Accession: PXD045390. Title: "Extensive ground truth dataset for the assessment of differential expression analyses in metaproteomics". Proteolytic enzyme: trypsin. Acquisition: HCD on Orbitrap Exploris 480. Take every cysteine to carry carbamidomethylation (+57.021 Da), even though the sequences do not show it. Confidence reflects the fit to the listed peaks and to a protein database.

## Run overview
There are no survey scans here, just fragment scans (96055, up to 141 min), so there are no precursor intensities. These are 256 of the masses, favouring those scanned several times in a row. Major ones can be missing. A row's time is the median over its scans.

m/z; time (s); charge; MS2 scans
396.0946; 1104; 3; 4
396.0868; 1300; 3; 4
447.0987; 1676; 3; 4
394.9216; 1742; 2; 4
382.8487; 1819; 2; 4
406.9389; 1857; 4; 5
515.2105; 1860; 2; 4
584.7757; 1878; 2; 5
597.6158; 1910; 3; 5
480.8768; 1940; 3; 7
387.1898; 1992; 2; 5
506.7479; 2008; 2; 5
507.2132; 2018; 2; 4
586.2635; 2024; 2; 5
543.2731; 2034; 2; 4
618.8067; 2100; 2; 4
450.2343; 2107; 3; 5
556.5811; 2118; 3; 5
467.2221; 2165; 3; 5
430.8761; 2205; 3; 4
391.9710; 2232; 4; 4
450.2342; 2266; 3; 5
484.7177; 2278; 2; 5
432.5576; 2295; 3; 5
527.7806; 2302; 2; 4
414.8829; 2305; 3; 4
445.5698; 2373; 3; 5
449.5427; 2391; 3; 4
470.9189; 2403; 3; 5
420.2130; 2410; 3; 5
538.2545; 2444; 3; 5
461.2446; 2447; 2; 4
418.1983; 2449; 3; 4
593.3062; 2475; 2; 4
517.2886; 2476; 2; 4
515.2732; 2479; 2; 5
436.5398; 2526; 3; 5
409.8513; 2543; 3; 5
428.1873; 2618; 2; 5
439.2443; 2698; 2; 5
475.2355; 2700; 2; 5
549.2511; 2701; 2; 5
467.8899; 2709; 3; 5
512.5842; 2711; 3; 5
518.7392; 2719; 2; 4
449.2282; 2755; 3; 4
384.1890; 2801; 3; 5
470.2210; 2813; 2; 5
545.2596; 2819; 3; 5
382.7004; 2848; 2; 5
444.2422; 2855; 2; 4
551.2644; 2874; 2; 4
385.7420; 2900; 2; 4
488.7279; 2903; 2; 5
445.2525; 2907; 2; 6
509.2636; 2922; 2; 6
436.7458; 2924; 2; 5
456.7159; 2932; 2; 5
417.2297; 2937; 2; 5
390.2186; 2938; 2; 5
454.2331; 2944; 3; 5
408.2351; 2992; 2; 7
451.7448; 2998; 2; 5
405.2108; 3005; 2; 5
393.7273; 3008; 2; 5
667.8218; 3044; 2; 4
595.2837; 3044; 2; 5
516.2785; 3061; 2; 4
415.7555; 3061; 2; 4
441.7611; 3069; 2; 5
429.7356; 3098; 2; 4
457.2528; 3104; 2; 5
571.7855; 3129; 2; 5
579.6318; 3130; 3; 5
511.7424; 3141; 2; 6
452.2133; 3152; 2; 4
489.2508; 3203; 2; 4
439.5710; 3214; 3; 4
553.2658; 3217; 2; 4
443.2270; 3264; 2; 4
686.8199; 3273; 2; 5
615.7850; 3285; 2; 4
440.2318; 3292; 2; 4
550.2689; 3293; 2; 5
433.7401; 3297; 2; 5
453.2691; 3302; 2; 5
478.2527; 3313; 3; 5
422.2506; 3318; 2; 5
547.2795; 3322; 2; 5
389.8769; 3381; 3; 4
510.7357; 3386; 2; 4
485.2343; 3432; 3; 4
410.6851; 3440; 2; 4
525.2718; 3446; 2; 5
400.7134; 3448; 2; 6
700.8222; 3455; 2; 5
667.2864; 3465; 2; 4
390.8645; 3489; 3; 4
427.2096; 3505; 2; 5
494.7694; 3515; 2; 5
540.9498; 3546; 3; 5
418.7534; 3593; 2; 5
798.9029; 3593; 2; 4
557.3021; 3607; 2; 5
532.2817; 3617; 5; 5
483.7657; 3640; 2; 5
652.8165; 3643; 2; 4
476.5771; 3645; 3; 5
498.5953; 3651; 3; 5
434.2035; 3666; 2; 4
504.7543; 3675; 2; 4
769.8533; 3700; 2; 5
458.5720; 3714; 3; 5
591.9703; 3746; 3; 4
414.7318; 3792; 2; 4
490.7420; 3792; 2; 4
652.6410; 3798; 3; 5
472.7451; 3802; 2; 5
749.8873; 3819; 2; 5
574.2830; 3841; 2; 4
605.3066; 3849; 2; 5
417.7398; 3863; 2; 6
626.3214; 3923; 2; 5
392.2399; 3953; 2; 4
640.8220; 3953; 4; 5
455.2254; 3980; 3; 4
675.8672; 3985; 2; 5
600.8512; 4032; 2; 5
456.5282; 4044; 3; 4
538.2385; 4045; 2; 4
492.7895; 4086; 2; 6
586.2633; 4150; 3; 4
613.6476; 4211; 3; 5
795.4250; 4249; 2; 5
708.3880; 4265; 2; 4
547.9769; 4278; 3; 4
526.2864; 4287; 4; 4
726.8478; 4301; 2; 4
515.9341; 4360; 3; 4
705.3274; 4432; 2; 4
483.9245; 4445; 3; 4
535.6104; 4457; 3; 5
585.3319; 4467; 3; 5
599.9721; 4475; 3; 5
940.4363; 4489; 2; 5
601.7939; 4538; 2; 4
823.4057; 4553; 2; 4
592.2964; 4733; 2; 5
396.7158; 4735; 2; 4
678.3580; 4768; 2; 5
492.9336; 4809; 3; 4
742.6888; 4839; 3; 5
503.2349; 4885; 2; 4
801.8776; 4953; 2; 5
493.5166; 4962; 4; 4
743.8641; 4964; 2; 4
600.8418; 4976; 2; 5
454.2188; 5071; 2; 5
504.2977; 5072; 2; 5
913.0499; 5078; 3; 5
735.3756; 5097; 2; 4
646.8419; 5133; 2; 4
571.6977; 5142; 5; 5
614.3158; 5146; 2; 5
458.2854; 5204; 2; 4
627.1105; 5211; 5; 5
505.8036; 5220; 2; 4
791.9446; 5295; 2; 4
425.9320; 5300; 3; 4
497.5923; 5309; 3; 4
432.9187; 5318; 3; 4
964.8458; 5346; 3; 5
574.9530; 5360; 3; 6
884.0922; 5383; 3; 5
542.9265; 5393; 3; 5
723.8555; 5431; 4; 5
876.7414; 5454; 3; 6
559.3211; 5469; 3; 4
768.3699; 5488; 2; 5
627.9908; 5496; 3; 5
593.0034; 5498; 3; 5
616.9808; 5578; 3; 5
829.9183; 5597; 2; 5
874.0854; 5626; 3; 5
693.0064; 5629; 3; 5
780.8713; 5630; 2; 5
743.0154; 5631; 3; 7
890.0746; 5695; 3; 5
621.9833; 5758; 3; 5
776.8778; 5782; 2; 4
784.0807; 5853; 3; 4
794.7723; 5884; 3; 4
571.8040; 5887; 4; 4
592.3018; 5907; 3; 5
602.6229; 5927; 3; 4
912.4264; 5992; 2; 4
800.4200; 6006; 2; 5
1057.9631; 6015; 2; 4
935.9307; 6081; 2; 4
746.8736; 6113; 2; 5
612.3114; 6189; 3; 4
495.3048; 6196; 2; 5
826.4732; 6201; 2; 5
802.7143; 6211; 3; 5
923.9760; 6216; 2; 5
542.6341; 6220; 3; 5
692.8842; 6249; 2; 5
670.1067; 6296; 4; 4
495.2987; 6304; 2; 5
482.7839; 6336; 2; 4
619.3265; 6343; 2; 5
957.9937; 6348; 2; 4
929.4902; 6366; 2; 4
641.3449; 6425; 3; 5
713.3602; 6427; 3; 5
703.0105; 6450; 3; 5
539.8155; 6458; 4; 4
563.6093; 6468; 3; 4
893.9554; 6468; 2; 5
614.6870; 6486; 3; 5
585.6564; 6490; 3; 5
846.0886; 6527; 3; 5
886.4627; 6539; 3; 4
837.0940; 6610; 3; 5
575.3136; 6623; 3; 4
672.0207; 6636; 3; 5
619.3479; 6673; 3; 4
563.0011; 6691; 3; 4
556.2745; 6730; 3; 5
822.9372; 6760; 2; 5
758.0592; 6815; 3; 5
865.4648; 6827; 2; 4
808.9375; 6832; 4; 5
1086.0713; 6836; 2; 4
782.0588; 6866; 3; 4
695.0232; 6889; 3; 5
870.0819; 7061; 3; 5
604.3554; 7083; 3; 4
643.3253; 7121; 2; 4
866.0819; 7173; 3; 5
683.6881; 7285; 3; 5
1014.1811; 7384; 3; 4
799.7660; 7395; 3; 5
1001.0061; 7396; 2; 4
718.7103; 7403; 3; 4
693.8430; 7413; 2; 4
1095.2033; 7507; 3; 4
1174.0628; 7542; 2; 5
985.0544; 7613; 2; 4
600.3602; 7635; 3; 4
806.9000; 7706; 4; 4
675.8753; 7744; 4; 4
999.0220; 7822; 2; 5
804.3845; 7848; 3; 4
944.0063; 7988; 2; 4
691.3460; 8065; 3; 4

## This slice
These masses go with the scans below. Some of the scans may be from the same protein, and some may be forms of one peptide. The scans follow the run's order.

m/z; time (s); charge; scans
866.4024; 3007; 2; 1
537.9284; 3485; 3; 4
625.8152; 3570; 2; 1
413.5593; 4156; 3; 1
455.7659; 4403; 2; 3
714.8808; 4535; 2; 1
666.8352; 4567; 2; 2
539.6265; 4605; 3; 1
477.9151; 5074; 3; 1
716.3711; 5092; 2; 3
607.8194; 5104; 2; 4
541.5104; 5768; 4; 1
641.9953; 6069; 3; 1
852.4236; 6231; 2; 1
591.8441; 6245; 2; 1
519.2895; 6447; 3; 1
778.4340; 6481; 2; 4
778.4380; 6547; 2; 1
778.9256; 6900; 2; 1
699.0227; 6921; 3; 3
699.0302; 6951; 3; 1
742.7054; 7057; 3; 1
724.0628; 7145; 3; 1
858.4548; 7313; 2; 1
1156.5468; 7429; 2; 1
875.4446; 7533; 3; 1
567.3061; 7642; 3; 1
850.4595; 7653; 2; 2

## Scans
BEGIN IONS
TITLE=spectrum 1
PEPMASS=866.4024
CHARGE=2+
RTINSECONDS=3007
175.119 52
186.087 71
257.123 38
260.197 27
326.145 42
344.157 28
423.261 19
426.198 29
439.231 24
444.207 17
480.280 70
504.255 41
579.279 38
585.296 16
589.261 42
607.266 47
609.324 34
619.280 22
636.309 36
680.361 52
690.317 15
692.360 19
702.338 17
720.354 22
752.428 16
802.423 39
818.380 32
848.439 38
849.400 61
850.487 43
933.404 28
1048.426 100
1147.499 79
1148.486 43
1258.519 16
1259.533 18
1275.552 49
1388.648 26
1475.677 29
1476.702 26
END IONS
Sequences that fit:
1. NAASLQVDDQADGSGQR 99%
Source protein: Transmembrane component of ABC transporter (RL2661, Q1MFX4, Rhizobium johnstonii)
Peak assignments: 175.119 y1, 186.087 b2, 257.123 b3, 326.145 b4-H2O, 344.157 b4, 439.231 b5-H2O, 504.255 y5, 585.296 b6, 619.280 y6, 690.317 y7, 818.380 y8, 933.404 y9, 1048.426 y10, 1147.499 y11, 1258.519 y12-NH3, 1259.533 y12-NH3 M+1, 1275.552 y12, 1388.648 y13, 1475.677 y14

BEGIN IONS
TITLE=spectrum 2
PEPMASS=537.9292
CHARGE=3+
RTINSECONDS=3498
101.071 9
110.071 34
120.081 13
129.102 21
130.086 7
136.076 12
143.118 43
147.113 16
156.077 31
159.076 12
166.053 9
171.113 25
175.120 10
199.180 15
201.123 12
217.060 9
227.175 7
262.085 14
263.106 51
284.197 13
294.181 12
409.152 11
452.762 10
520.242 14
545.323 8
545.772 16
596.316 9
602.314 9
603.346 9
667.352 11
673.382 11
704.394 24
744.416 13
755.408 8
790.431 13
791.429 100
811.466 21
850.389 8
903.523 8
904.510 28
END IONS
Sequences that fit: none found
Part of the spectrum fits: GLISTQSGALK, charge 2, m/z 537.81; its peaks: 147.113 y1, 171.113 b2, 284.197 b3, 603.346 y6, 704.394 y7, 791.429 y8, 904.510 y9

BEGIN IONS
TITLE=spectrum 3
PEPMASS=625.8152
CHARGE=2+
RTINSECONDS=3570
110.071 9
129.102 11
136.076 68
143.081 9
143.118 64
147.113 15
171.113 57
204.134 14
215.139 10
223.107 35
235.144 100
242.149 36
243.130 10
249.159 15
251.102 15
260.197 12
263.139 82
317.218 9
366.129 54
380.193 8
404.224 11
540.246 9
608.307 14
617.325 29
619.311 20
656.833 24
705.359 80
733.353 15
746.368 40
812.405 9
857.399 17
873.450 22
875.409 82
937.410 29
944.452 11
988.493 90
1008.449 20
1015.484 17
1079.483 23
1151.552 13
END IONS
Sequences that fit:
1. VYIEEGQDIGK 99%
Source protein: Transcription regulator AsnC/Lrp ligand binding domain-containing protein (RL4589, Q1MAG6, Rhizobium johnstonii)
Peak assignments: 129.102 y1-H2O, 136.076 imm Y, 147.113 y1, 204.134 y2, 235.144 a2, 263.139 b2, 317.218 y3, 617.325 y6, 746.368 y7, 857.399 y8-H2O, 875.409 y8, 988.493 y9, 1151.552 y10
Likely also present: AVAAGM(+15.99)NPM(+15.99)DLK, charge 2, m/z 625.30; its peaks: 171.113 b2, 242.149 b3, 260.197 y2, 619.311 y5, 733.353 y6, 937.410 y8, 1008.449 y9, 1079.483 y10

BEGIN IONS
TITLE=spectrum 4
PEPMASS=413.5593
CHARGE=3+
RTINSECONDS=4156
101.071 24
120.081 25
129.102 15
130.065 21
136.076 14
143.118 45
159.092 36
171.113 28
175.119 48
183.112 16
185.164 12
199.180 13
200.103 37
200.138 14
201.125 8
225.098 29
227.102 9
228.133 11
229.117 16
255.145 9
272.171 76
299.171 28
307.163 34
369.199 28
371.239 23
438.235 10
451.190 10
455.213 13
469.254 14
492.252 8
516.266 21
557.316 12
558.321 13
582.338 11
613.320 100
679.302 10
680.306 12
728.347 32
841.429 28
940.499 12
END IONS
Sequences that fit:
1. VAQVLDPFGHR 99%
Source protein: Glyxoylase (RL1234, Q1MJY0, Rhizobium johnstonii)
Peak assignments: 101.071 imm Q, 120.081 imm F, 143.118 a2, 171.113 b2, 175.119 y1, 200.103 int(AQ), 200.138 int(QV-CO), 201.125 int(LD-CO), 228.133 int(QV), 229.117 int(LD), 299.171 b3, 307.163 y5^2, 369.199 y3, 516.266 y4, 613.320 y5, 728.347 y6, 841.429 y7, 940.499 y8
Likely also present: SHPELDWVPR, charge 3, m/z 412.54; its peaks: 225.098 b2, 272.171 y2, 371.239 y3, 451.190 b4, 557.316 y4, 679.302 b6

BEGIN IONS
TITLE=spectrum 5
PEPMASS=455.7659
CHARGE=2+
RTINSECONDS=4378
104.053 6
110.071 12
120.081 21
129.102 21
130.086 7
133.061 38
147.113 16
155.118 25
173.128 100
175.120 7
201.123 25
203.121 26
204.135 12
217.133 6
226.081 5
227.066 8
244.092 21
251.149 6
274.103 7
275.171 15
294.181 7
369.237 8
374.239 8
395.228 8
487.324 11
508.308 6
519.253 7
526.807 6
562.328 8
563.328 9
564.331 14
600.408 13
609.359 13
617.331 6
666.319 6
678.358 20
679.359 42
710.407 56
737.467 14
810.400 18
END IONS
Sequences that fit:
1. SLTTLTFK 99%
Source protein: Transcription regulator AsnC/Lrp ligand binding domain-containing protein (RL4589, Q1MAG6, Rhizobium johnstonii)
Peak assignments: 120.081 imm F, 129.102 y1-H2O, 130.086 y1-NH3, 147.113 y1, 173.128 a2, 201.123 b2, 294.181 y2, 395.228 y3, 508.308 y4, 609.359 y5, 710.407 y6
Likely also present: DQASDIHILVAGK, charge 3, m/z 456.25; its peaks: 204.135 y2, 244.092 b2, 275.171 y3, 374.239 y4, 487.324 y5, 600.408 y6, 737.467 y7

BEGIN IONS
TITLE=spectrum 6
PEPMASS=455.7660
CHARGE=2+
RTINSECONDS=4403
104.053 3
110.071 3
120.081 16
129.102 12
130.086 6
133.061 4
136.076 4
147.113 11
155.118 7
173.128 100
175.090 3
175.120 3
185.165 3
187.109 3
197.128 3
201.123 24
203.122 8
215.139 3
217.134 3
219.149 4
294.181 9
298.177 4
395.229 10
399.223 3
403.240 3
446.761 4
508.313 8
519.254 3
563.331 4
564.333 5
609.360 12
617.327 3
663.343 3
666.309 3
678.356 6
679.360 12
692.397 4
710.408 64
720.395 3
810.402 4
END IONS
The same precursor as scan 5 and at about the same time. Recurring here: scan 5's b2, y1, y2, y3, y4, y5 and y6.
Sequences that fit:
1. SLTTLTFK 99%
Source protein: Transcription regulator AsnC/Lrp ligand binding domain-containing protein (RL4589, Q1MAG6, Rhizobium johnstonii)
Peak assignments: 120.081 imm F, 129.102 y1-H2O, 130.086 y1-NH3, 147.113 y1, 173.128 a2, 197.128 int(LT-H2O), 201.123 b2, 215.139 int(LT), 294.181 y2, 395.229 y3, 403.240 y7-H2O^2, 446.761 precursor-H2O^2, 508.313 y4, 609.360 y5, 692.397 y6-H2O, 710.408 y6

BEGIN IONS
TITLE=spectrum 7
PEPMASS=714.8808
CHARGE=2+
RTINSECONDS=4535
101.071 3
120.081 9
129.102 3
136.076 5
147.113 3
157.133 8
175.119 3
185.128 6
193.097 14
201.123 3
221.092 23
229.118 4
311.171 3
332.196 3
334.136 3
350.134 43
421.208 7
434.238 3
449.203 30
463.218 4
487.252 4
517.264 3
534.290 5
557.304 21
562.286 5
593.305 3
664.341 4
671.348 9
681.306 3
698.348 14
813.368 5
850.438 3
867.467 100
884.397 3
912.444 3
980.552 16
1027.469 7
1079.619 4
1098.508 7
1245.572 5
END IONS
Sequences that fit:
1. GYEVIPVNPGQAGK 99%
Source protein: CoA-binding domain-containing protein (RL1678, Q1MIN7, Rhizobium johnstonii)
Peak assignments: 101.071 imm Q, 129.102 y1-H2O, 136.076 imm Y, 147.113 y1, 193.097 a2, 201.123 int(EV-CO), 221.092 b2, 229.118 int(EV), 311.171 int(PVN), 350.134 b3, 421.208 a4, 434.238 y9^2, 449.203 b4, 534.290 a5, 557.304 y6, 562.286 b5, 593.305 int(PVNPGQ), 671.348 y7, 850.438 y9-NH3, 867.467 y9, 980.552 y10, 1079.619 y11
Likely also present: AIFADVDPNPNEK, charge 2, m/z 715.35; its peaks: 185.128 b2, 332.196 b3, 487.252 y4, 698.348 y6, 813.368 y7, 912.444 y8, 1027.469 y9, 1098.508 y10, 1245.572 y11

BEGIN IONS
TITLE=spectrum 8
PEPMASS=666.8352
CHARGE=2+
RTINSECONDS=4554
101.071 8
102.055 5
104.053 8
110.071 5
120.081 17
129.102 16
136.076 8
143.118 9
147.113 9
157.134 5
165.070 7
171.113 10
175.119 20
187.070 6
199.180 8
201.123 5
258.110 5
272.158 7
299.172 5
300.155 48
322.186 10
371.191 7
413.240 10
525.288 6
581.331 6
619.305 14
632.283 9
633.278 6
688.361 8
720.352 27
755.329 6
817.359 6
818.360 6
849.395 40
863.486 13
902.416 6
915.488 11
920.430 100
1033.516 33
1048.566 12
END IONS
Sequences that fit:
1. ADIIAETSEIDR 99%
Source protein: Acyl carrier protein AcpXL (acpXL, P0A2W5, Rhizobium leguminosarum)
Peak assignments: 102.055 imm E, 175.119 y1, 187.070 b2, 272.158 a3, 300.155 b3, 413.240 b4, 619.305 y5, 720.352 y6, 849.395 y7, 902.416 y8-H2O, 920.430 y8, 1033.516 y9

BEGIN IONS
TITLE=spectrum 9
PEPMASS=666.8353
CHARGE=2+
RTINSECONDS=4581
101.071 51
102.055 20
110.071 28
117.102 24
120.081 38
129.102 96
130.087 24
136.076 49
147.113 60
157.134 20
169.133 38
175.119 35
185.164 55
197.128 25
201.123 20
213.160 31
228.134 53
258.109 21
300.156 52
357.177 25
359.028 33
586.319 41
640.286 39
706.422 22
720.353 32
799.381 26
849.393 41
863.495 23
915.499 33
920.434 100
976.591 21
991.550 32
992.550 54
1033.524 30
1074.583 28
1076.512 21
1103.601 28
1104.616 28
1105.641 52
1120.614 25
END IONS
The same precursor as scan 8 and at about the same time. The peaks in common include scan 8's b3, y1, y6, y7, y8 and y9.
Sequences that fit:
1. ADIIAETSEIDR 90%
Source protein: Acyl carrier protein AcpXL (acpXL, P0A2W5, Rhizobium leguminosarum)
Peak assignments: 102.055 imm E, 175.119 y1, 300.156 b3, 720.353 y6, 849.393 y7, 920.434 y8, 1033.524 y9

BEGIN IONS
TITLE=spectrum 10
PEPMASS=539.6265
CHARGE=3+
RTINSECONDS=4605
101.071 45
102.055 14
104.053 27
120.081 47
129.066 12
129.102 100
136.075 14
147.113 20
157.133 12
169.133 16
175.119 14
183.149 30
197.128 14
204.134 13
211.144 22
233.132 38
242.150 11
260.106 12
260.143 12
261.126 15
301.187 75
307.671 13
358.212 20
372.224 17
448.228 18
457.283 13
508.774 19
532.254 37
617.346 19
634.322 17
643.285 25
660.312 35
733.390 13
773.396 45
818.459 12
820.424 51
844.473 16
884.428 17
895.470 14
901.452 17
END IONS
Sequences that fit:
1. MKPIFVQLQCAPGK 99%
Source protein: Transcription regulator AsnC/Lrp ligand binding domain-containing protein (RL4589, Q1MAG6, Rhizobium johnstonii)
Peak assignments: 101.071 imm Q, 104.053 imm M, 120.081 imm F, 129.102 y1-H2O, 147.113 y1, 183.149 int(PI-CO), 204.134 y2, 211.144 int(PI), 242.150 int(QL), 260.143 b2, 301.187 y3, 358.212 int(PIF), 372.224 y4, 457.283 int(PIFV), 532.254 y5, 617.346 b5, 643.285 y6-NH3, 660.312 y6, 773.396 y7, 844.473 b7, 884.428 y8-NH3, 901.452 y8

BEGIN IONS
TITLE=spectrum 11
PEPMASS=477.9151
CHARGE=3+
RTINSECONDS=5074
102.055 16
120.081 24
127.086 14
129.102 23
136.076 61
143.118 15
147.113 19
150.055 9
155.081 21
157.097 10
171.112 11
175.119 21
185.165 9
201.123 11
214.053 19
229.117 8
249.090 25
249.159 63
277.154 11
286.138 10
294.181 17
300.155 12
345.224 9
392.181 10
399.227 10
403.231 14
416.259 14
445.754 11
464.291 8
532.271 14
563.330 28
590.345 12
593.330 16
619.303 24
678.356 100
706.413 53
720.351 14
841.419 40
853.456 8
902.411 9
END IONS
Relative to scan 9, this peptide measures about 99.07 Da heavier. The peaks in common include scan 9's y1 and y6. Moved by the same mass: that scan's b3 to 399.227 (b4 here).
Sequences that fit:
1. VADIIAETSEIDR 99%
Source protein: Acyl carrier protein AcpXL (acpXL, P0A2W5, Rhizobium leguminosarum)
Peak assignments: 102.055 imm E, 143.118 a2, 171.112 b2, 175.119 y1, 286.138 b3, 399.227 b4, 403.231 y3, 532.271 y4, 619.303 y5, 720.351 y6, 902.411 y8-H2O

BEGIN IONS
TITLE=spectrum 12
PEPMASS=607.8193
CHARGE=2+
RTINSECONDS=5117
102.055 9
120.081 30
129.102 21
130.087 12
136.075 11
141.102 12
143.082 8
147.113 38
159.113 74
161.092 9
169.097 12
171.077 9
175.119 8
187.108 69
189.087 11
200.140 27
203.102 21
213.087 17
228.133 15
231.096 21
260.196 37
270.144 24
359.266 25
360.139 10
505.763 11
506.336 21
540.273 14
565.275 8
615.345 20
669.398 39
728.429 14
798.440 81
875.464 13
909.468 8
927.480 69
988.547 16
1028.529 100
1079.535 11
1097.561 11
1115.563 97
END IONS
Sequences that fit:
1. VSTEEYFVLK 99%
Source protein: Acyl carrier protein AcpXL (acpXL, P0A2W5, Rhizobium leguminosarum)
Peak assignments: 102.055 imm E, 120.081 imm F, 129.102 y1-H2O, 130.087 y1-NH3, 136.075 imm Y, 147.113 y1, 159.113 a2, 161.092 int(ST-CO), 169.097 b2-H2O, 171.077 int(ST-H2O), 187.108 b2, 189.087 int(ST), 203.102 int(TE-CO), 213.087 int(TE-H2O), 231.096 int(TE), 260.196 y2, 270.144 b3-H2O, 359.266 y3, 360.139 int(TEE), 505.763 y8-H2O^2, 506.336 y4, 669.398 y5, 798.440 y6, 909.468 y7-H2O, 927.480 y7, 1028.529 y8, 1097.561 y9-H2O, 1115.563 y9

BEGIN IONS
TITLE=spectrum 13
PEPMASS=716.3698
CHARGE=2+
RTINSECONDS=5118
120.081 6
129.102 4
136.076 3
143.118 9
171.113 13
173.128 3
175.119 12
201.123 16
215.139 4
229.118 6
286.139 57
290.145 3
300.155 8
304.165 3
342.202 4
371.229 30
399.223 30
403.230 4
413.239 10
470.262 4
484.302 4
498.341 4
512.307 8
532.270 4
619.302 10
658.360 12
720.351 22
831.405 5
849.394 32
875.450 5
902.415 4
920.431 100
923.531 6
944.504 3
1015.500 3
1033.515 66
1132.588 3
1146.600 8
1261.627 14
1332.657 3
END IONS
The same neutral mass as scan 11, at another charge. Recurring here: that scan's b2, b3, b4, y1, y3, y4, y5 and y6.
Sequences that fit:
1. VADIIAETSEIDR 99%
Source protein: Acyl carrier protein AcpXL (acpXL, P0A2W5, Rhizobium leguminosarum)
Peak assignments: 143.118 a2, 171.113 b2, 175.119 y1, 201.123 int(DI-CO), 229.118 int(DI), 286.139 b3, 290.145 y2, 300.155 int(ADI), 342.202 int(DII), 371.229 a4, 399.223 b4, 403.230 y3, 413.239 int(ADII), 512.307 b5, 532.270 y4, 619.302 y5, 720.351 y6, 849.394 y7, 902.415 y8-H2O, 920.431 y8, 1015.500 y9-H2O, 1033.515 y9, 1146.600 y10, 1261.627 y11, 1332.657 y12

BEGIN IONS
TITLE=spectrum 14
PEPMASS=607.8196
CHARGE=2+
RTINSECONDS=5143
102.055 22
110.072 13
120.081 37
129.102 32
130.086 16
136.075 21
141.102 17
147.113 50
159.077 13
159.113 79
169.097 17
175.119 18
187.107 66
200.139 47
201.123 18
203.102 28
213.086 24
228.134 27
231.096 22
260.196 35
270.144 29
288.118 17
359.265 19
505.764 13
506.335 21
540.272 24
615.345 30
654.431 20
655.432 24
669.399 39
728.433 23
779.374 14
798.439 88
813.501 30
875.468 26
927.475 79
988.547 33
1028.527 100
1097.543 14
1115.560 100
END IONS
Same precursor as scan 12 and at about the same time. The peaks in common include scan 12's y2, y3, y4, y5, y6, y7, y8 and y9.
Sequences that fit:
1. VSTEEYFVLK 99%
Source protein: Acyl carrier protein AcpXL (acpXL, P0A2W5, Rhizobium leguminosarum)
Peak assignments: 102.055 imm E, 120.081 imm F, 129.102 y1-H2O, 130.086 y1-NH3, 136.075 imm Y, 147.113 y1, 159.113 a2, 169.097 b2-H2O, 187.107 b2, 203.102 int(TE-CO), 213.086 int(TE-H2O), 231.096 int(TE), 260.196 y2, 270.144 b3-H2O, 359.265 y3, 505.764 y8-H2O^2, 506.335 y4, 669.399 y5, 798.439 y6, 927.475 y7, 1028.527 y8, 1097.543 y9-H2O, 1115.560 y9

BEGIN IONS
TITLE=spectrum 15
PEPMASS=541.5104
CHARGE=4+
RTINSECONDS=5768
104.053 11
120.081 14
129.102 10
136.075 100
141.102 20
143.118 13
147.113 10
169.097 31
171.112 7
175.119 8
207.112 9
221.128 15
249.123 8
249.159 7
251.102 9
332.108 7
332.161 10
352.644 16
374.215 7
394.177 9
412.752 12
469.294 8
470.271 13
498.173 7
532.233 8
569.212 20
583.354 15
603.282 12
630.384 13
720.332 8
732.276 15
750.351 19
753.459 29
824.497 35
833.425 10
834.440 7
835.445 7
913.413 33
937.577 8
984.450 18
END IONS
Sequences that fit:
1. MNHDAYTDDYLAGILHSVK 99%
Source protein: CoA-binding domain-containing protein (RL1678, Q1MIN7, Rhizobium johnstonii)
Peak assignments: 104.053 imm M, 129.102 y1-H2O, 136.075 imm Y, 143.118 int(GI-CO), 147.113 y1, 171.112 int(GI), 332.108 int(TDD), 412.752 y8^2, 469.294 y9^2, 470.271 y4, 498.173 b4, 569.212 b5, 583.354 y5, 732.276 b6, 753.459 y7, 824.497 y8, 833.425 y15^2, 937.577 y9

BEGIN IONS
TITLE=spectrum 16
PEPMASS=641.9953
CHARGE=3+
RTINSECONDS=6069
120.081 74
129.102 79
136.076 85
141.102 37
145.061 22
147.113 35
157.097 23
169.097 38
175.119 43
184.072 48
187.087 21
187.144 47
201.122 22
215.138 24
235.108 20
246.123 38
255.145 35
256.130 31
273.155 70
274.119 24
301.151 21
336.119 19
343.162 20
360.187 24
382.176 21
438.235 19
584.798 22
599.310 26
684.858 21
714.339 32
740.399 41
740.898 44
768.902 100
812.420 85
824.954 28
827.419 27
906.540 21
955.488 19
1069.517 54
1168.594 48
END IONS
Sequences that fit:
1. GSGVSPASIVNQIDHMGVR 99%
Source protein: Transmembrane component of ABC transporter (RL2661, Q1MFX4, Rhizobium johnstonii)
Peak assignments: 145.061 b2, 175.119 y1, 184.072 b3-H2O, 256.130 int(SPA), 273.155 a4, 301.151 b4, 343.162 int(SPAS), 584.798 y10^2, 599.310 y5, 684.858 y12^2, 714.339 y6, 768.902 y14^2, 812.420 y15^2, 827.419 y7, 955.488 y8, 1069.517 y9, 1168.594 y10

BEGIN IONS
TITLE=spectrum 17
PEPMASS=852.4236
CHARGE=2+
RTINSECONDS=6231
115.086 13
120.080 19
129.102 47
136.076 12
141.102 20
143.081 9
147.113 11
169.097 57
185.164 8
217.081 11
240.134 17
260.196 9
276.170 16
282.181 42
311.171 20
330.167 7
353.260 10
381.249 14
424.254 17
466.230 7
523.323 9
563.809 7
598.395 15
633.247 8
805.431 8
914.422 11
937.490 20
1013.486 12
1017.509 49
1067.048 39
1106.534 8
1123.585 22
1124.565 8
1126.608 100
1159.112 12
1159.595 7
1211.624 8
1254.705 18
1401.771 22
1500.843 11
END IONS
Sequences that fit:
1. SELYSTSGDYDLLLK 80%
Source protein: Transcription regulator AsnC/Lrp ligand binding domain-containing protein (RL4589, Q1MAG6, Rhizobium johnstonii), if the peptide is right
Peak assignments: 129.102 y1-H2O, 136.076 imm Y, 147.113 y1, 217.081 b2, 260.196 y2, 330.167 b3, 1124.565 y10, 1211.624 y11

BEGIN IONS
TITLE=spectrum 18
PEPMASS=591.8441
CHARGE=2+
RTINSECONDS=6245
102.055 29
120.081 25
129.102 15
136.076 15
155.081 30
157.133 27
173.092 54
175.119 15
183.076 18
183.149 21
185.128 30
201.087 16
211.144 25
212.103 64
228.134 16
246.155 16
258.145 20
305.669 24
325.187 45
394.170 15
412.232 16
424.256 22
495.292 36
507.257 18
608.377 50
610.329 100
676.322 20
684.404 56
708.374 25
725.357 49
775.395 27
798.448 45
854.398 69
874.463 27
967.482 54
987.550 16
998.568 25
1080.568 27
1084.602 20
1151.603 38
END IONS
Sequences that fit:
1. LASINPADLLR 90%
Source protein: Transmembrane FtsX-family attachment transporter-like protein (pRL90311, Q1M8D4, Rhizobium johnstonii)
Peak assignments: 157.133 a2, 175.119 y1, 185.128 b2, 684.404 y6, 798.448 y7, 998.568 y9
Likely also present: EAPNLVALLEDPTHQK, charge 3, m/z 592.32; its peaks: 201.087 b2, 412.232 y3, 610.329 y5, 725.357 y6, 854.398 y7, 967.482 y8, 1080.568 y9, 1151.603 y10

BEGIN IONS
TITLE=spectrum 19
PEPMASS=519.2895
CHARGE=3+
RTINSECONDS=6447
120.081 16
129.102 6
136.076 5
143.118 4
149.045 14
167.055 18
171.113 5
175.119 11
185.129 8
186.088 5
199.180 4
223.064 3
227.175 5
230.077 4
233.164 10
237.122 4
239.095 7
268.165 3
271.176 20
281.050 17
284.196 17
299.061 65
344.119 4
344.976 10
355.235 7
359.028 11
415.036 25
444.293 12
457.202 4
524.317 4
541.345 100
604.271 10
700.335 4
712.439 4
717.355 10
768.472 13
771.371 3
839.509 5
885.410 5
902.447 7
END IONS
Sequences that fit:
1. FINDNIANIPGIVR 99%
Source protein: Transcription regulator AsnC/Lrp ligand binding domain-containing protein (RL4589, Q1MAG6, Rhizobium johnstonii)
Peak assignments: 120.081 imm F, 143.118 int(GI-CO), 171.113 int(GI), 175.119 y1, 185.129 int(IA), 186.088 int(AN), 230.077 int(ND), 233.164 a2, 268.165 int(IPG), 271.176 y5^2, 344.119 int(NDN), 444.293 y4, 457.202 int(INDN), 524.317 y5-NH3, 541.345 y5, 604.271 b5, 700.335 b6-NH3, 717.355 b6, 768.472 y7, 771.371 b7-NH3, 839.509 y8, 885.410 b8-NH3

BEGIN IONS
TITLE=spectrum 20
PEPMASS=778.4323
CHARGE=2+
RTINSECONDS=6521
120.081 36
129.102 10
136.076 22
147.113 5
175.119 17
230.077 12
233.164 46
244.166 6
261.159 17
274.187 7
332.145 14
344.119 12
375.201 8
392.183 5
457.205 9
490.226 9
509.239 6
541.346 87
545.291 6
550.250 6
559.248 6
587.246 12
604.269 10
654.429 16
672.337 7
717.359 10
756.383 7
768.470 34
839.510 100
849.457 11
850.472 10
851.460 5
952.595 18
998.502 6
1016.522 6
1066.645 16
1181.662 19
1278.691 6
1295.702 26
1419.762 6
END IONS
The same neutral mass as scan 19, at another charge. The peaks in common include that scan's b5, b6, y1, y5, y7 and y8.
Sequences that fit:
1. FINDNIANIPGIVR 99%
Source protein: Transcription regulator AsnC/Lrp ligand binding domain-containing protein (RL4589, Q1MAG6, Rhizobium johnstonii)
Peak assignments: 120.081 imm F, 175.119 y1, 230.077 int(ND), 233.164 a2, 261.159 b2, 274.187 y2, 344.119 int(NDN), 375.201 b3, 457.205 int(INDN), 490.226 b4, 541.346 y5, 587.246 b5-NH3, 604.269 b5, 654.429 y6, 717.359 b6, 768.470 y7, 839.510 y8, 952.595 y9, 998.502 b9-NH3, 1066.645 y10, 1181.662 y11, 1278.691 y12-NH3, 1295.702 y12

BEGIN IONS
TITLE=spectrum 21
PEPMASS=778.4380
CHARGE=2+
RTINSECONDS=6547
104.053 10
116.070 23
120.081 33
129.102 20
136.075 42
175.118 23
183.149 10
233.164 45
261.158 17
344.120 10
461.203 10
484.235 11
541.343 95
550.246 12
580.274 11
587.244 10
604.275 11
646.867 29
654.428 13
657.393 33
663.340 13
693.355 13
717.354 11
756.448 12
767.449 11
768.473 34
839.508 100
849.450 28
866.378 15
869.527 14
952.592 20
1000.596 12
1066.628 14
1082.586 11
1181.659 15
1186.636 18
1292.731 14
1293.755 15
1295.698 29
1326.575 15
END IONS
The same precursor as scan 20 and at about the same time. Recurring here: scan 20's y5, y6, y7, y8, y9, y10, y11 and y12.
Sequences that fit:
1. FINDNIANIPGIVR 90%
Source protein: Transcription regulator AsnC/Lrp ligand binding domain-containing protein (RL4589, Q1MAG6, Rhizobium johnstonii)
Peak assignments: 120.081 imm F, 175.118 y1, 233.164 a2, 261.158 b2, 344.120 int(NDN), 541.343 y5, 587.244 b5-NH3, 604.275 b5, 654.428 y6, 717.354 b6, 768.473 y7, 839.508 y8, 952.592 y9, 1066.628 y10, 1181.659 y11, 1295.698 y12

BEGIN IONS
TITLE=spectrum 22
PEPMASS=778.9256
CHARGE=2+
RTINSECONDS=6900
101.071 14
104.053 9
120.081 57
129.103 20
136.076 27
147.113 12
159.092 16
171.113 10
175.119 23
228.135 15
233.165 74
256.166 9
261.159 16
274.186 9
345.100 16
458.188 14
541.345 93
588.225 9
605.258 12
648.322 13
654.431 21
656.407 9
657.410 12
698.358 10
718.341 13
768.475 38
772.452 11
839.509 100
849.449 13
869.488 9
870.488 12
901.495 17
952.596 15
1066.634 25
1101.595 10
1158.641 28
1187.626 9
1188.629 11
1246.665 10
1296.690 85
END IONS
Against scan 21, the neutral mass is about 0.98 Da heavier. The peaks in common include scan 21's b2, y1, y5, y6, y7, y8, y9 and y10. Moved by the same mass: that scan's b5 to 605.258, b6 to 718.341, y12 to 1296.690.
Sequences that fit:
1. FIN(+0.98)DNIANIPGIVR 98%
Source protein: Transcription regulator AsnC/Lrp ligand binding domain-containing protein (RL4589, Q1MAG6, Rhizobium johnstonii)
Peak assignments: 120.081 imm F, 171.113 int(GI), 175.119 y1, 228.135 int(NI), 233.165 a2, 261.159 b2, 274.186 y2, 458.188 int(IN(+0.98)DN), 541.345 y5, 588.225 b5-NH3, 605.258 b5, 654.431 y6, 718.341 b6, 768.475 y7, 839.509 y8, 952.596 y9, 1066.634 y10, 1296.690 y12

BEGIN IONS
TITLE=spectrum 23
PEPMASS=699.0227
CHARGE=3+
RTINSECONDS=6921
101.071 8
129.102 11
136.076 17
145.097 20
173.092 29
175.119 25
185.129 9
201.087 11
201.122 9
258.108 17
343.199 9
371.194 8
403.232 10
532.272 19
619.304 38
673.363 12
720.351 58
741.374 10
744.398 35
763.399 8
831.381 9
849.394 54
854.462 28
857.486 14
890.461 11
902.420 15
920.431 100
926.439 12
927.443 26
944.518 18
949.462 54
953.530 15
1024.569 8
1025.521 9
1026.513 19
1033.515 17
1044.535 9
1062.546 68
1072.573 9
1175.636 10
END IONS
Relative to scan 13, this peptide measures about 663.32 Da heavier. Recurring here: that scan's y1, y3, y4, y5, y6, y7, y8 and y9. Moved by the same mass: scan 13's b3 to 949.462 (b9 here), b4 to 1062.546 (b10 here), b5 to 1175.636 (b11 here).
Sequences that fit:
1. TATFDKVADIIAETSEIDR 99%
Source protein: Acyl carrier protein AcpXL (acpXL, P0A2W5, Rhizobium leguminosarum)
Peak assignments: 145.097 a2, 173.092 b2, 175.119 y1, 185.129 int(IA), 201.087 int(AE), 343.199 int(DKV), 403.232 y3, 532.272 y4, 619.304 y5, 720.351 y6, 763.399 b7, 831.381 y7-H2O, 849.394 y7, 902.420 y8-H2O, 920.431 y8, 949.462 b9, 1033.515 y9, 1044.535 b10-H2O, 1062.546 b10, 1175.636 b11
Likely also present: KPEVDATLVAQSIAQQLER, charge 3, m/z 699.38; its peaks: 673.363 y5, 741.374 b7, 744.398 y6, 854.462 b8, 857.486 y7, 944.518 y8, 953.530 b9, 1024.569 b10, 1072.573 y9

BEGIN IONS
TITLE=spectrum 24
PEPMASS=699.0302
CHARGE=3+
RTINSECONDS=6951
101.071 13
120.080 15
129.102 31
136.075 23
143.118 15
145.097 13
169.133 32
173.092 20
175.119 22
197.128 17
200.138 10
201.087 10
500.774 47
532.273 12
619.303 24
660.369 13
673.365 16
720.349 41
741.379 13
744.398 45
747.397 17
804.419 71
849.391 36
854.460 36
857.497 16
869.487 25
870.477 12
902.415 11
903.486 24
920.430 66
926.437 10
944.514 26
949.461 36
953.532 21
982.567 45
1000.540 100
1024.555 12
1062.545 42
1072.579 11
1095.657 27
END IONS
Same precursor as scan 23 and at about the same time. Recurring here: that scan's b9, b10, y1, y4, y5, y6, y7 and y8.
Sequences that fit:
1. TATFDKVADIIAETSEIDR 90%
Source protein: Acyl carrier protein AcpXL (acpXL, P0A2W5, Rhizobium leguminosarum)
Peak assignments: 120.080 imm F, 145.097 a2, 173.092 b2, 175.119 y1, 532.273 y4, 619.303 y5, 720.349 y6, 849.391 y7, 902.415 y8-H2O, 920.430 y8, 949.461 b9, 1062.545 b10
Likely also present: AKPWISSVLLPVGSGLEVSR, charge 3, m/z 699.07; its peaks: 200.138 b2, 660.369 y6, 747.397 y7, 804.419 y8, 869.487 b8, 903.486 y9, 982.567 b9, 1000.540 y10, 1095.657 b10

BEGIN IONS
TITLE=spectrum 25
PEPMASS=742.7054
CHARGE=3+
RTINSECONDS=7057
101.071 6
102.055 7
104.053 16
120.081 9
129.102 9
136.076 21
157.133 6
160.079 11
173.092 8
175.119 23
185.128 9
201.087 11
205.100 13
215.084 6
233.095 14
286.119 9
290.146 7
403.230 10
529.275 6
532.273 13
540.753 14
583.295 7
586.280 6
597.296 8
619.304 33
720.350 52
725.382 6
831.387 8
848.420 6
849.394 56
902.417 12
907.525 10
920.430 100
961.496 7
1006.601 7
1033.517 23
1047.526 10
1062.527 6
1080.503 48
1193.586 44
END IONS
Compared with scan 24, the neutral mass is about 131.03 Da heavier. Shared peaks include scan 24's y1, y4, y5, y6, y7 and y8. Moved by the same mass: that scan's b9 to 1080.503 (b10 here), b10 to 1193.586 (b11 here).
Sequences that fit:
1. MTATFDKVADIIAETSEIDR 99%
Source protein: Acyl carrier protein AcpXL (acpXL, P0A2W5, Rhizobium leguminosarum)
Peak assignments: 102.055 imm E, 104.053 imm M, 120.081 imm F, 157.133 int(IA-CO), 173.092 int(TA), 175.119 y1, 185.128 int(IA), 201.087 int(AE), 205.100 a2, 215.084 b2-H2O, 233.095 b2, 286.119 b3-H2O, 290.146 y2, 403.230 y3, 532.273 y4, 540.753 b10^2, 597.296 b11^2, 619.304 y5, 720.350 y6, 831.387 y7-H2O, 849.394 y7, 902.417 y8-H2O, 920.430 y8, 1033.517 y9, 1080.503 b10, 1193.586 b11

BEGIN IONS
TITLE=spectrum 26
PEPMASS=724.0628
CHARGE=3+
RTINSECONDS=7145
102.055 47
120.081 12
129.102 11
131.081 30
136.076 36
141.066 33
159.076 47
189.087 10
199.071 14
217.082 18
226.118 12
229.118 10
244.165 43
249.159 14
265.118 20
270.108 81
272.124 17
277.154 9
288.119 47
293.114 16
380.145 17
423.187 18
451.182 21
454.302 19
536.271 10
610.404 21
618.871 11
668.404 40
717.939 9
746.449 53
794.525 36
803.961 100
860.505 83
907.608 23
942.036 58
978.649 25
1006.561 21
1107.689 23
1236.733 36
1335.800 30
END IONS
Sequences that fit:
1. ASEYLDGVVEEALALRPLPK 99%
Source protein: CoA-binding domain-containing protein (RL1678, Q1MIN7, Rhizobium johnstonii)
Peak assignments: 102.055 imm E, 129.102 y1-H2O, 131.081 a2, 136.076 imm Y, 141.066 b2-H2O, 159.076 b2, 189.087 int(SE-CO), 199.071 int(SE-H2O), 217.082 int(SE), 229.118 int(LD), 244.165 y2, 249.159 int(YL-CO), 265.118 int(EY-CO), 270.108 b3-H2O, 272.124 int(DGV), 277.154 int(YL), 288.119 b3, 293.114 int(EY), 380.145 int(SEY), 423.187 a4, 451.182 b4, 454.302 y4, 610.404 y5, 618.871 y11^2, 668.404 y12^2, 717.939 y13^2, 746.449 y14^2, 794.525 y7, 803.961 y15^2, 860.505 y16^2, 907.608 y8, 942.036 y17^2, 978.649 y9, 1006.561 y18^2, 1107.689 y10, 1236.733 y11, 1335.800 y12

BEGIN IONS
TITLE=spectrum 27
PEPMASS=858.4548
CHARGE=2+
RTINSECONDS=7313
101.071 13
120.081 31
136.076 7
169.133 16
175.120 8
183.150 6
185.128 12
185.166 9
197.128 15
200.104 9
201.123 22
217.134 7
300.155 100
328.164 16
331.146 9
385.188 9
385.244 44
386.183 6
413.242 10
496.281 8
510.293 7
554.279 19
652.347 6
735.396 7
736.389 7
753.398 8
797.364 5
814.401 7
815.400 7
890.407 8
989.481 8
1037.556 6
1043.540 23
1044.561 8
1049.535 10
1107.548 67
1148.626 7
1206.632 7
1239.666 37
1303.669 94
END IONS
Sequences that fit:
1. LADIPVPIDM(+15.99)VDVFR 90%
Source protein: CoA-binding domain-containing protein (RL1678, Q1MIN7, Rhizobium johnstonii)
Peak assignments: 120.081 imm F, 169.133 int(PV-CO), 175.120 y1, 185.128 b2, 197.128 int(PV), 300.155 b3, 385.244 a4, 413.242 b4, 510.293 b5, 554.279 y9^2, 652.347 y11^2, 1107.548 y9, 1206.632 y10, 1303.669 y11

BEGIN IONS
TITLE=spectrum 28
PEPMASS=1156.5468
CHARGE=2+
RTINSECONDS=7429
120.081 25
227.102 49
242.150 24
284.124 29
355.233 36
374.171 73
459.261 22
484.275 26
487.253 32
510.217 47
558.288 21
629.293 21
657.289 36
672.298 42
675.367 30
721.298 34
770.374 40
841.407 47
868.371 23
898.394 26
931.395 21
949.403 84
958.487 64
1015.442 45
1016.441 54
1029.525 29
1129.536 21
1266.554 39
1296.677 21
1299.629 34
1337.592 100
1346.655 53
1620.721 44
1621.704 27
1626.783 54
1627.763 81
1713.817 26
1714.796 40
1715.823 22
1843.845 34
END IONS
Sequences that fit: no peptide assigned

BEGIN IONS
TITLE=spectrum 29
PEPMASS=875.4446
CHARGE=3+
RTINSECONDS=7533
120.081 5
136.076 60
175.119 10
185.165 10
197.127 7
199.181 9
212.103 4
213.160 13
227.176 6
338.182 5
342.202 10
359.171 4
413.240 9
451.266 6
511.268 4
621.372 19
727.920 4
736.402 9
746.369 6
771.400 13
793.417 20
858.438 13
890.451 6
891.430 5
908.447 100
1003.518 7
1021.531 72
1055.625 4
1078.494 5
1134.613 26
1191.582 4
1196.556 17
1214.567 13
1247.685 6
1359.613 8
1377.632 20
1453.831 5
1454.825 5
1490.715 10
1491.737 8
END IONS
Sequences that fit: no reliable match

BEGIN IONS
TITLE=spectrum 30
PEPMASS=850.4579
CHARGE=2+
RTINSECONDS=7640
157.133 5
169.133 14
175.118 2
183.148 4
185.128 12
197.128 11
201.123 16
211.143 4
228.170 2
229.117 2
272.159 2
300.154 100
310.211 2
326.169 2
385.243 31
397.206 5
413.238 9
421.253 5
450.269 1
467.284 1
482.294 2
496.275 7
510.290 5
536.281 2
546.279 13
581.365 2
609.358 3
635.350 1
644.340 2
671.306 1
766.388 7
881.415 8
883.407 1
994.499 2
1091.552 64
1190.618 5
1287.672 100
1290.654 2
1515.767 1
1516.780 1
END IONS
Relative to scan 27, the neutral mass is about 15.99 Da lighter. Recurring here: scan 27's b2, b3, b4, b5 and y1. Shifted by that mass, divided by the ion's charge: scan 27's y9 to 1091.552, y9^2 to 546.279, y10 to 1190.618, y11 to 1287.672, y11^2 to 644.340.
Sequences that fit:
1. LADIPVPIDMVDVFR 99%
Source protein: CoA-binding domain-containing protein (RL1678, Q1MIN7, Rhizobium johnstonii)
Peak assignments: 157.133 a2, 169.133 int(PV-CO), 175.118 y1, 183.148 int(IP-CO), 185.128 b2, 197.128 int(PV), 201.123 int(DI-CO), 211.143 int(IP), 229.117 int(DI), 272.159 a3, 300.154 b3, 310.211 int(IPV), 326.169 int(DIP), 385.243 a4, 397.206 int(ADIP), 413.238 b4, 421.253 y3, 482.294 a5, 510.290 b5, 536.281 y4, 546.279 y9^2, 581.365 a6, 609.358 b6, 635.350 y5, 644.340 y11^2, 671.306 int(PIDMVD), 766.388 y6, 881.415 y7, 994.499 y8, 1091.552 y9, 1190.618 y10, 1287.672 y11

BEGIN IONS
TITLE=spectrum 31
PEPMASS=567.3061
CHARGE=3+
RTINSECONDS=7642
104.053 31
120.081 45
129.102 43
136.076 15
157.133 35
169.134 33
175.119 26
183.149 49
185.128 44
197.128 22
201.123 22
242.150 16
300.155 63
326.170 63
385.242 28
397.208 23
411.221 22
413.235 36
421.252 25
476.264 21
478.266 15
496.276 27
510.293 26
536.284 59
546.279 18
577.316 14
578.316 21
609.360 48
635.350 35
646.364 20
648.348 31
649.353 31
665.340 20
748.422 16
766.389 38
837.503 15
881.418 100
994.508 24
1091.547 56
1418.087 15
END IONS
Same neutral mass as scan 30, in a different charge state and at about the same time. The peaks in common include scan 30's y3, y4, y5, y6, y7, y8, y9 and y9^2.
Sequences that fit:
1. LADIPVPIDMVDVFR 99%
Source protein: CoA-binding domain-containing protein (RL1678, Q1MIN7, Rhizobium johnstonii)
Peak assignments: 104.053 imm M, 120.081 imm F, 157.133 a2, 169.134 int(PV-CO), 175.119 y1, 185.128 b2, 197.128 int(PV), 300.155 b3, 326.170 int(DIP), 385.242 a4, 397.208 int(ADIP), 413.235 b4, 421.252 y3, 510.293 b5, 536.284 y4, 546.279 y9^2, 609.360 b6, 635.350 y5, 766.389 y6, 881.418 y7, 994.508 y8, 1091.547 y9

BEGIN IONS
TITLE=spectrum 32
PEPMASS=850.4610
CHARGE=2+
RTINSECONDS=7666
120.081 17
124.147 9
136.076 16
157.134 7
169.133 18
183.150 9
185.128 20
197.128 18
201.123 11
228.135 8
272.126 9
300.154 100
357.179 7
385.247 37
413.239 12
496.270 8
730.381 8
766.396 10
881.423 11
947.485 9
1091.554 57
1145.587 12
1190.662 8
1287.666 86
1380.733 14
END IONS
Same precursor as scan 30 and at about the same time. Recurring here: scan 30's b2, b3, b4, y6, y7, y9 and y11.
Sequences that fit:
1. LADIPVPIDMVDVFR 90%
Source protein: CoA-binding domain-containing protein (RL1678, Q1MIN7, Rhizobium johnstonii)
Peak assignments: 120.081 imm F, 157.134 a2, 169.133 int(PV-CO), 185.128 b2, 197.128 int(PV), 300.154 b3, 385.247 a4, 413.239 b4, 766.396 y6, 881.423 y7, 1091.554 y9, 1287.666 y11

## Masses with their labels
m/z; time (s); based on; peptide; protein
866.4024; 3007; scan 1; NAASLQVDDQADGSGQR; Transmembrane component of ABC transporter (Q1MFX4)
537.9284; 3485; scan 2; unknown; -
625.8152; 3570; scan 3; VYIEEGQDIGK; Transcription regulator AsnC/Lrp ligand binding domain-containing protein (Q1MAG6)
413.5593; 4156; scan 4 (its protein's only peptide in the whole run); VAQVLDPFGHR; Glyxoylase (Q1MJY0) (rests on one peptide)
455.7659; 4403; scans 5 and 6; SLTTLTFK; Transcription regulator AsnC/Lrp ligand binding domain-containing protein (Q1MAG6)
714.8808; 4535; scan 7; GYEVIPVNPGQAGK; CoA-binding domain-containing protein (Q1MIN7)
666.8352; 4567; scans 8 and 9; ADIIAETSEIDR; acpXL
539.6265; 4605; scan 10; MKPIFVQLQCAPGK; Transcription regulator AsnC/Lrp ligand binding domain-containing protein (Q1MAG6)
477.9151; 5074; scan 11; VADIIAETSEIDR; acpXL
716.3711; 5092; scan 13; VADIIAETSEIDR; acpXL
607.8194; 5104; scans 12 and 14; VSTEEYFVLK; acpXL
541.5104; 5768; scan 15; MNHDAYTDDYLAGILHSVK; CoA-binding domain-containing protein (Q1MIN7)
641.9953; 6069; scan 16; GSGVSPASIVNQIDHMGVR; Transmembrane component of ABC transporter (Q1MFX4)
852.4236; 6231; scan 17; SELYSTSGDYDLLLK (uncertain); Transcription regulator AsnC/Lrp ligand binding domain-containing protein (Q1MAG6), if the peptide is right
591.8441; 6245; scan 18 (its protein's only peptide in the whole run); LASINPADLLR; Transmembrane FtsX-family attachment transporter-like protein (Q1M8D4) (rests on one peptide)
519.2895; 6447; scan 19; FINDNIANIPGIVR; Transcription regulator AsnC/Lrp ligand binding domain-containing protein (Q1MAG6)
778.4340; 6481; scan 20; FINDNIANIPGIVR; Transcription regulator AsnC/Lrp ligand binding domain-containing protein (Q1MAG6)
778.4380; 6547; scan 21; FINDNIANIPGIVR; Transcription regulator AsnC/Lrp ligand binding domain-containing protein (Q1MAG6)
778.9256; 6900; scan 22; FIN(+0.98)DNIANIPGIVR; Transcription regulator AsnC/Lrp ligand binding domain-containing protein (Q1MAG6)
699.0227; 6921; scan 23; TATFDKVADIIAETSEIDR; acpXL
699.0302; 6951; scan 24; TATFDKVADIIAETSEIDR; acpXL
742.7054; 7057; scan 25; MTATFDKVADIIAETSEIDR; acpXL
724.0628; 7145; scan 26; ASEYLDGVVEEALALRPLPK; CoA-binding domain-containing protein (Q1MIN7)
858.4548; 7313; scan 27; LADIPVPIDM(+15.99)VDVFR; CoA-binding domain-containing protein (Q1MIN7)
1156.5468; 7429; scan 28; unknown; -
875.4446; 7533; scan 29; unknown; -
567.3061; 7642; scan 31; LADIPVPIDMVDVFR; CoA-binding domain-containing protein (Q1MIN7)
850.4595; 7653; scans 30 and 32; LADIPVPIDMVDVFR; CoA-binding domain-containing protein (Q1MIN7)

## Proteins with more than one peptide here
- Scans 1 and 16: 2 peptides of Transmembrane component of ABC transporter (RL2661, Q1MFX4, Rhizobium johnstonii). These scans cover residues 13-29 and 164-182 of its 389 residues.
- Scans 3, 5, 6, 10, 19, 20, 21 and 22: 4 peptides of Transcription regulator AsnC/Lrp ligand binding domain-containing protein (RL4589, Q1MAG6, Rhizobium johnstonii). These scans cover residues 25-38 and 68-100 of its 102 residues. Scan 17 may belong here too.
- Scans 7, 15, 26, 27, 30, 31 and 32: 4 peptides of CoA-binding domain-containing protein (RL1678, Q1MIN7, Rhizobium johnstonii). These scans cover residues 1-19, 45-58 and 69-103 of its 142 residues.
- Scans 8, 9, 11, 12, 13, 14, 23, 24 and 25: 5 peptides of Acyl carrier protein AcpXL (acpXL, P0A2W5, Rhizobium leguminosarum). These scans cover residues 1-20 and 69-78 of its 92 residues.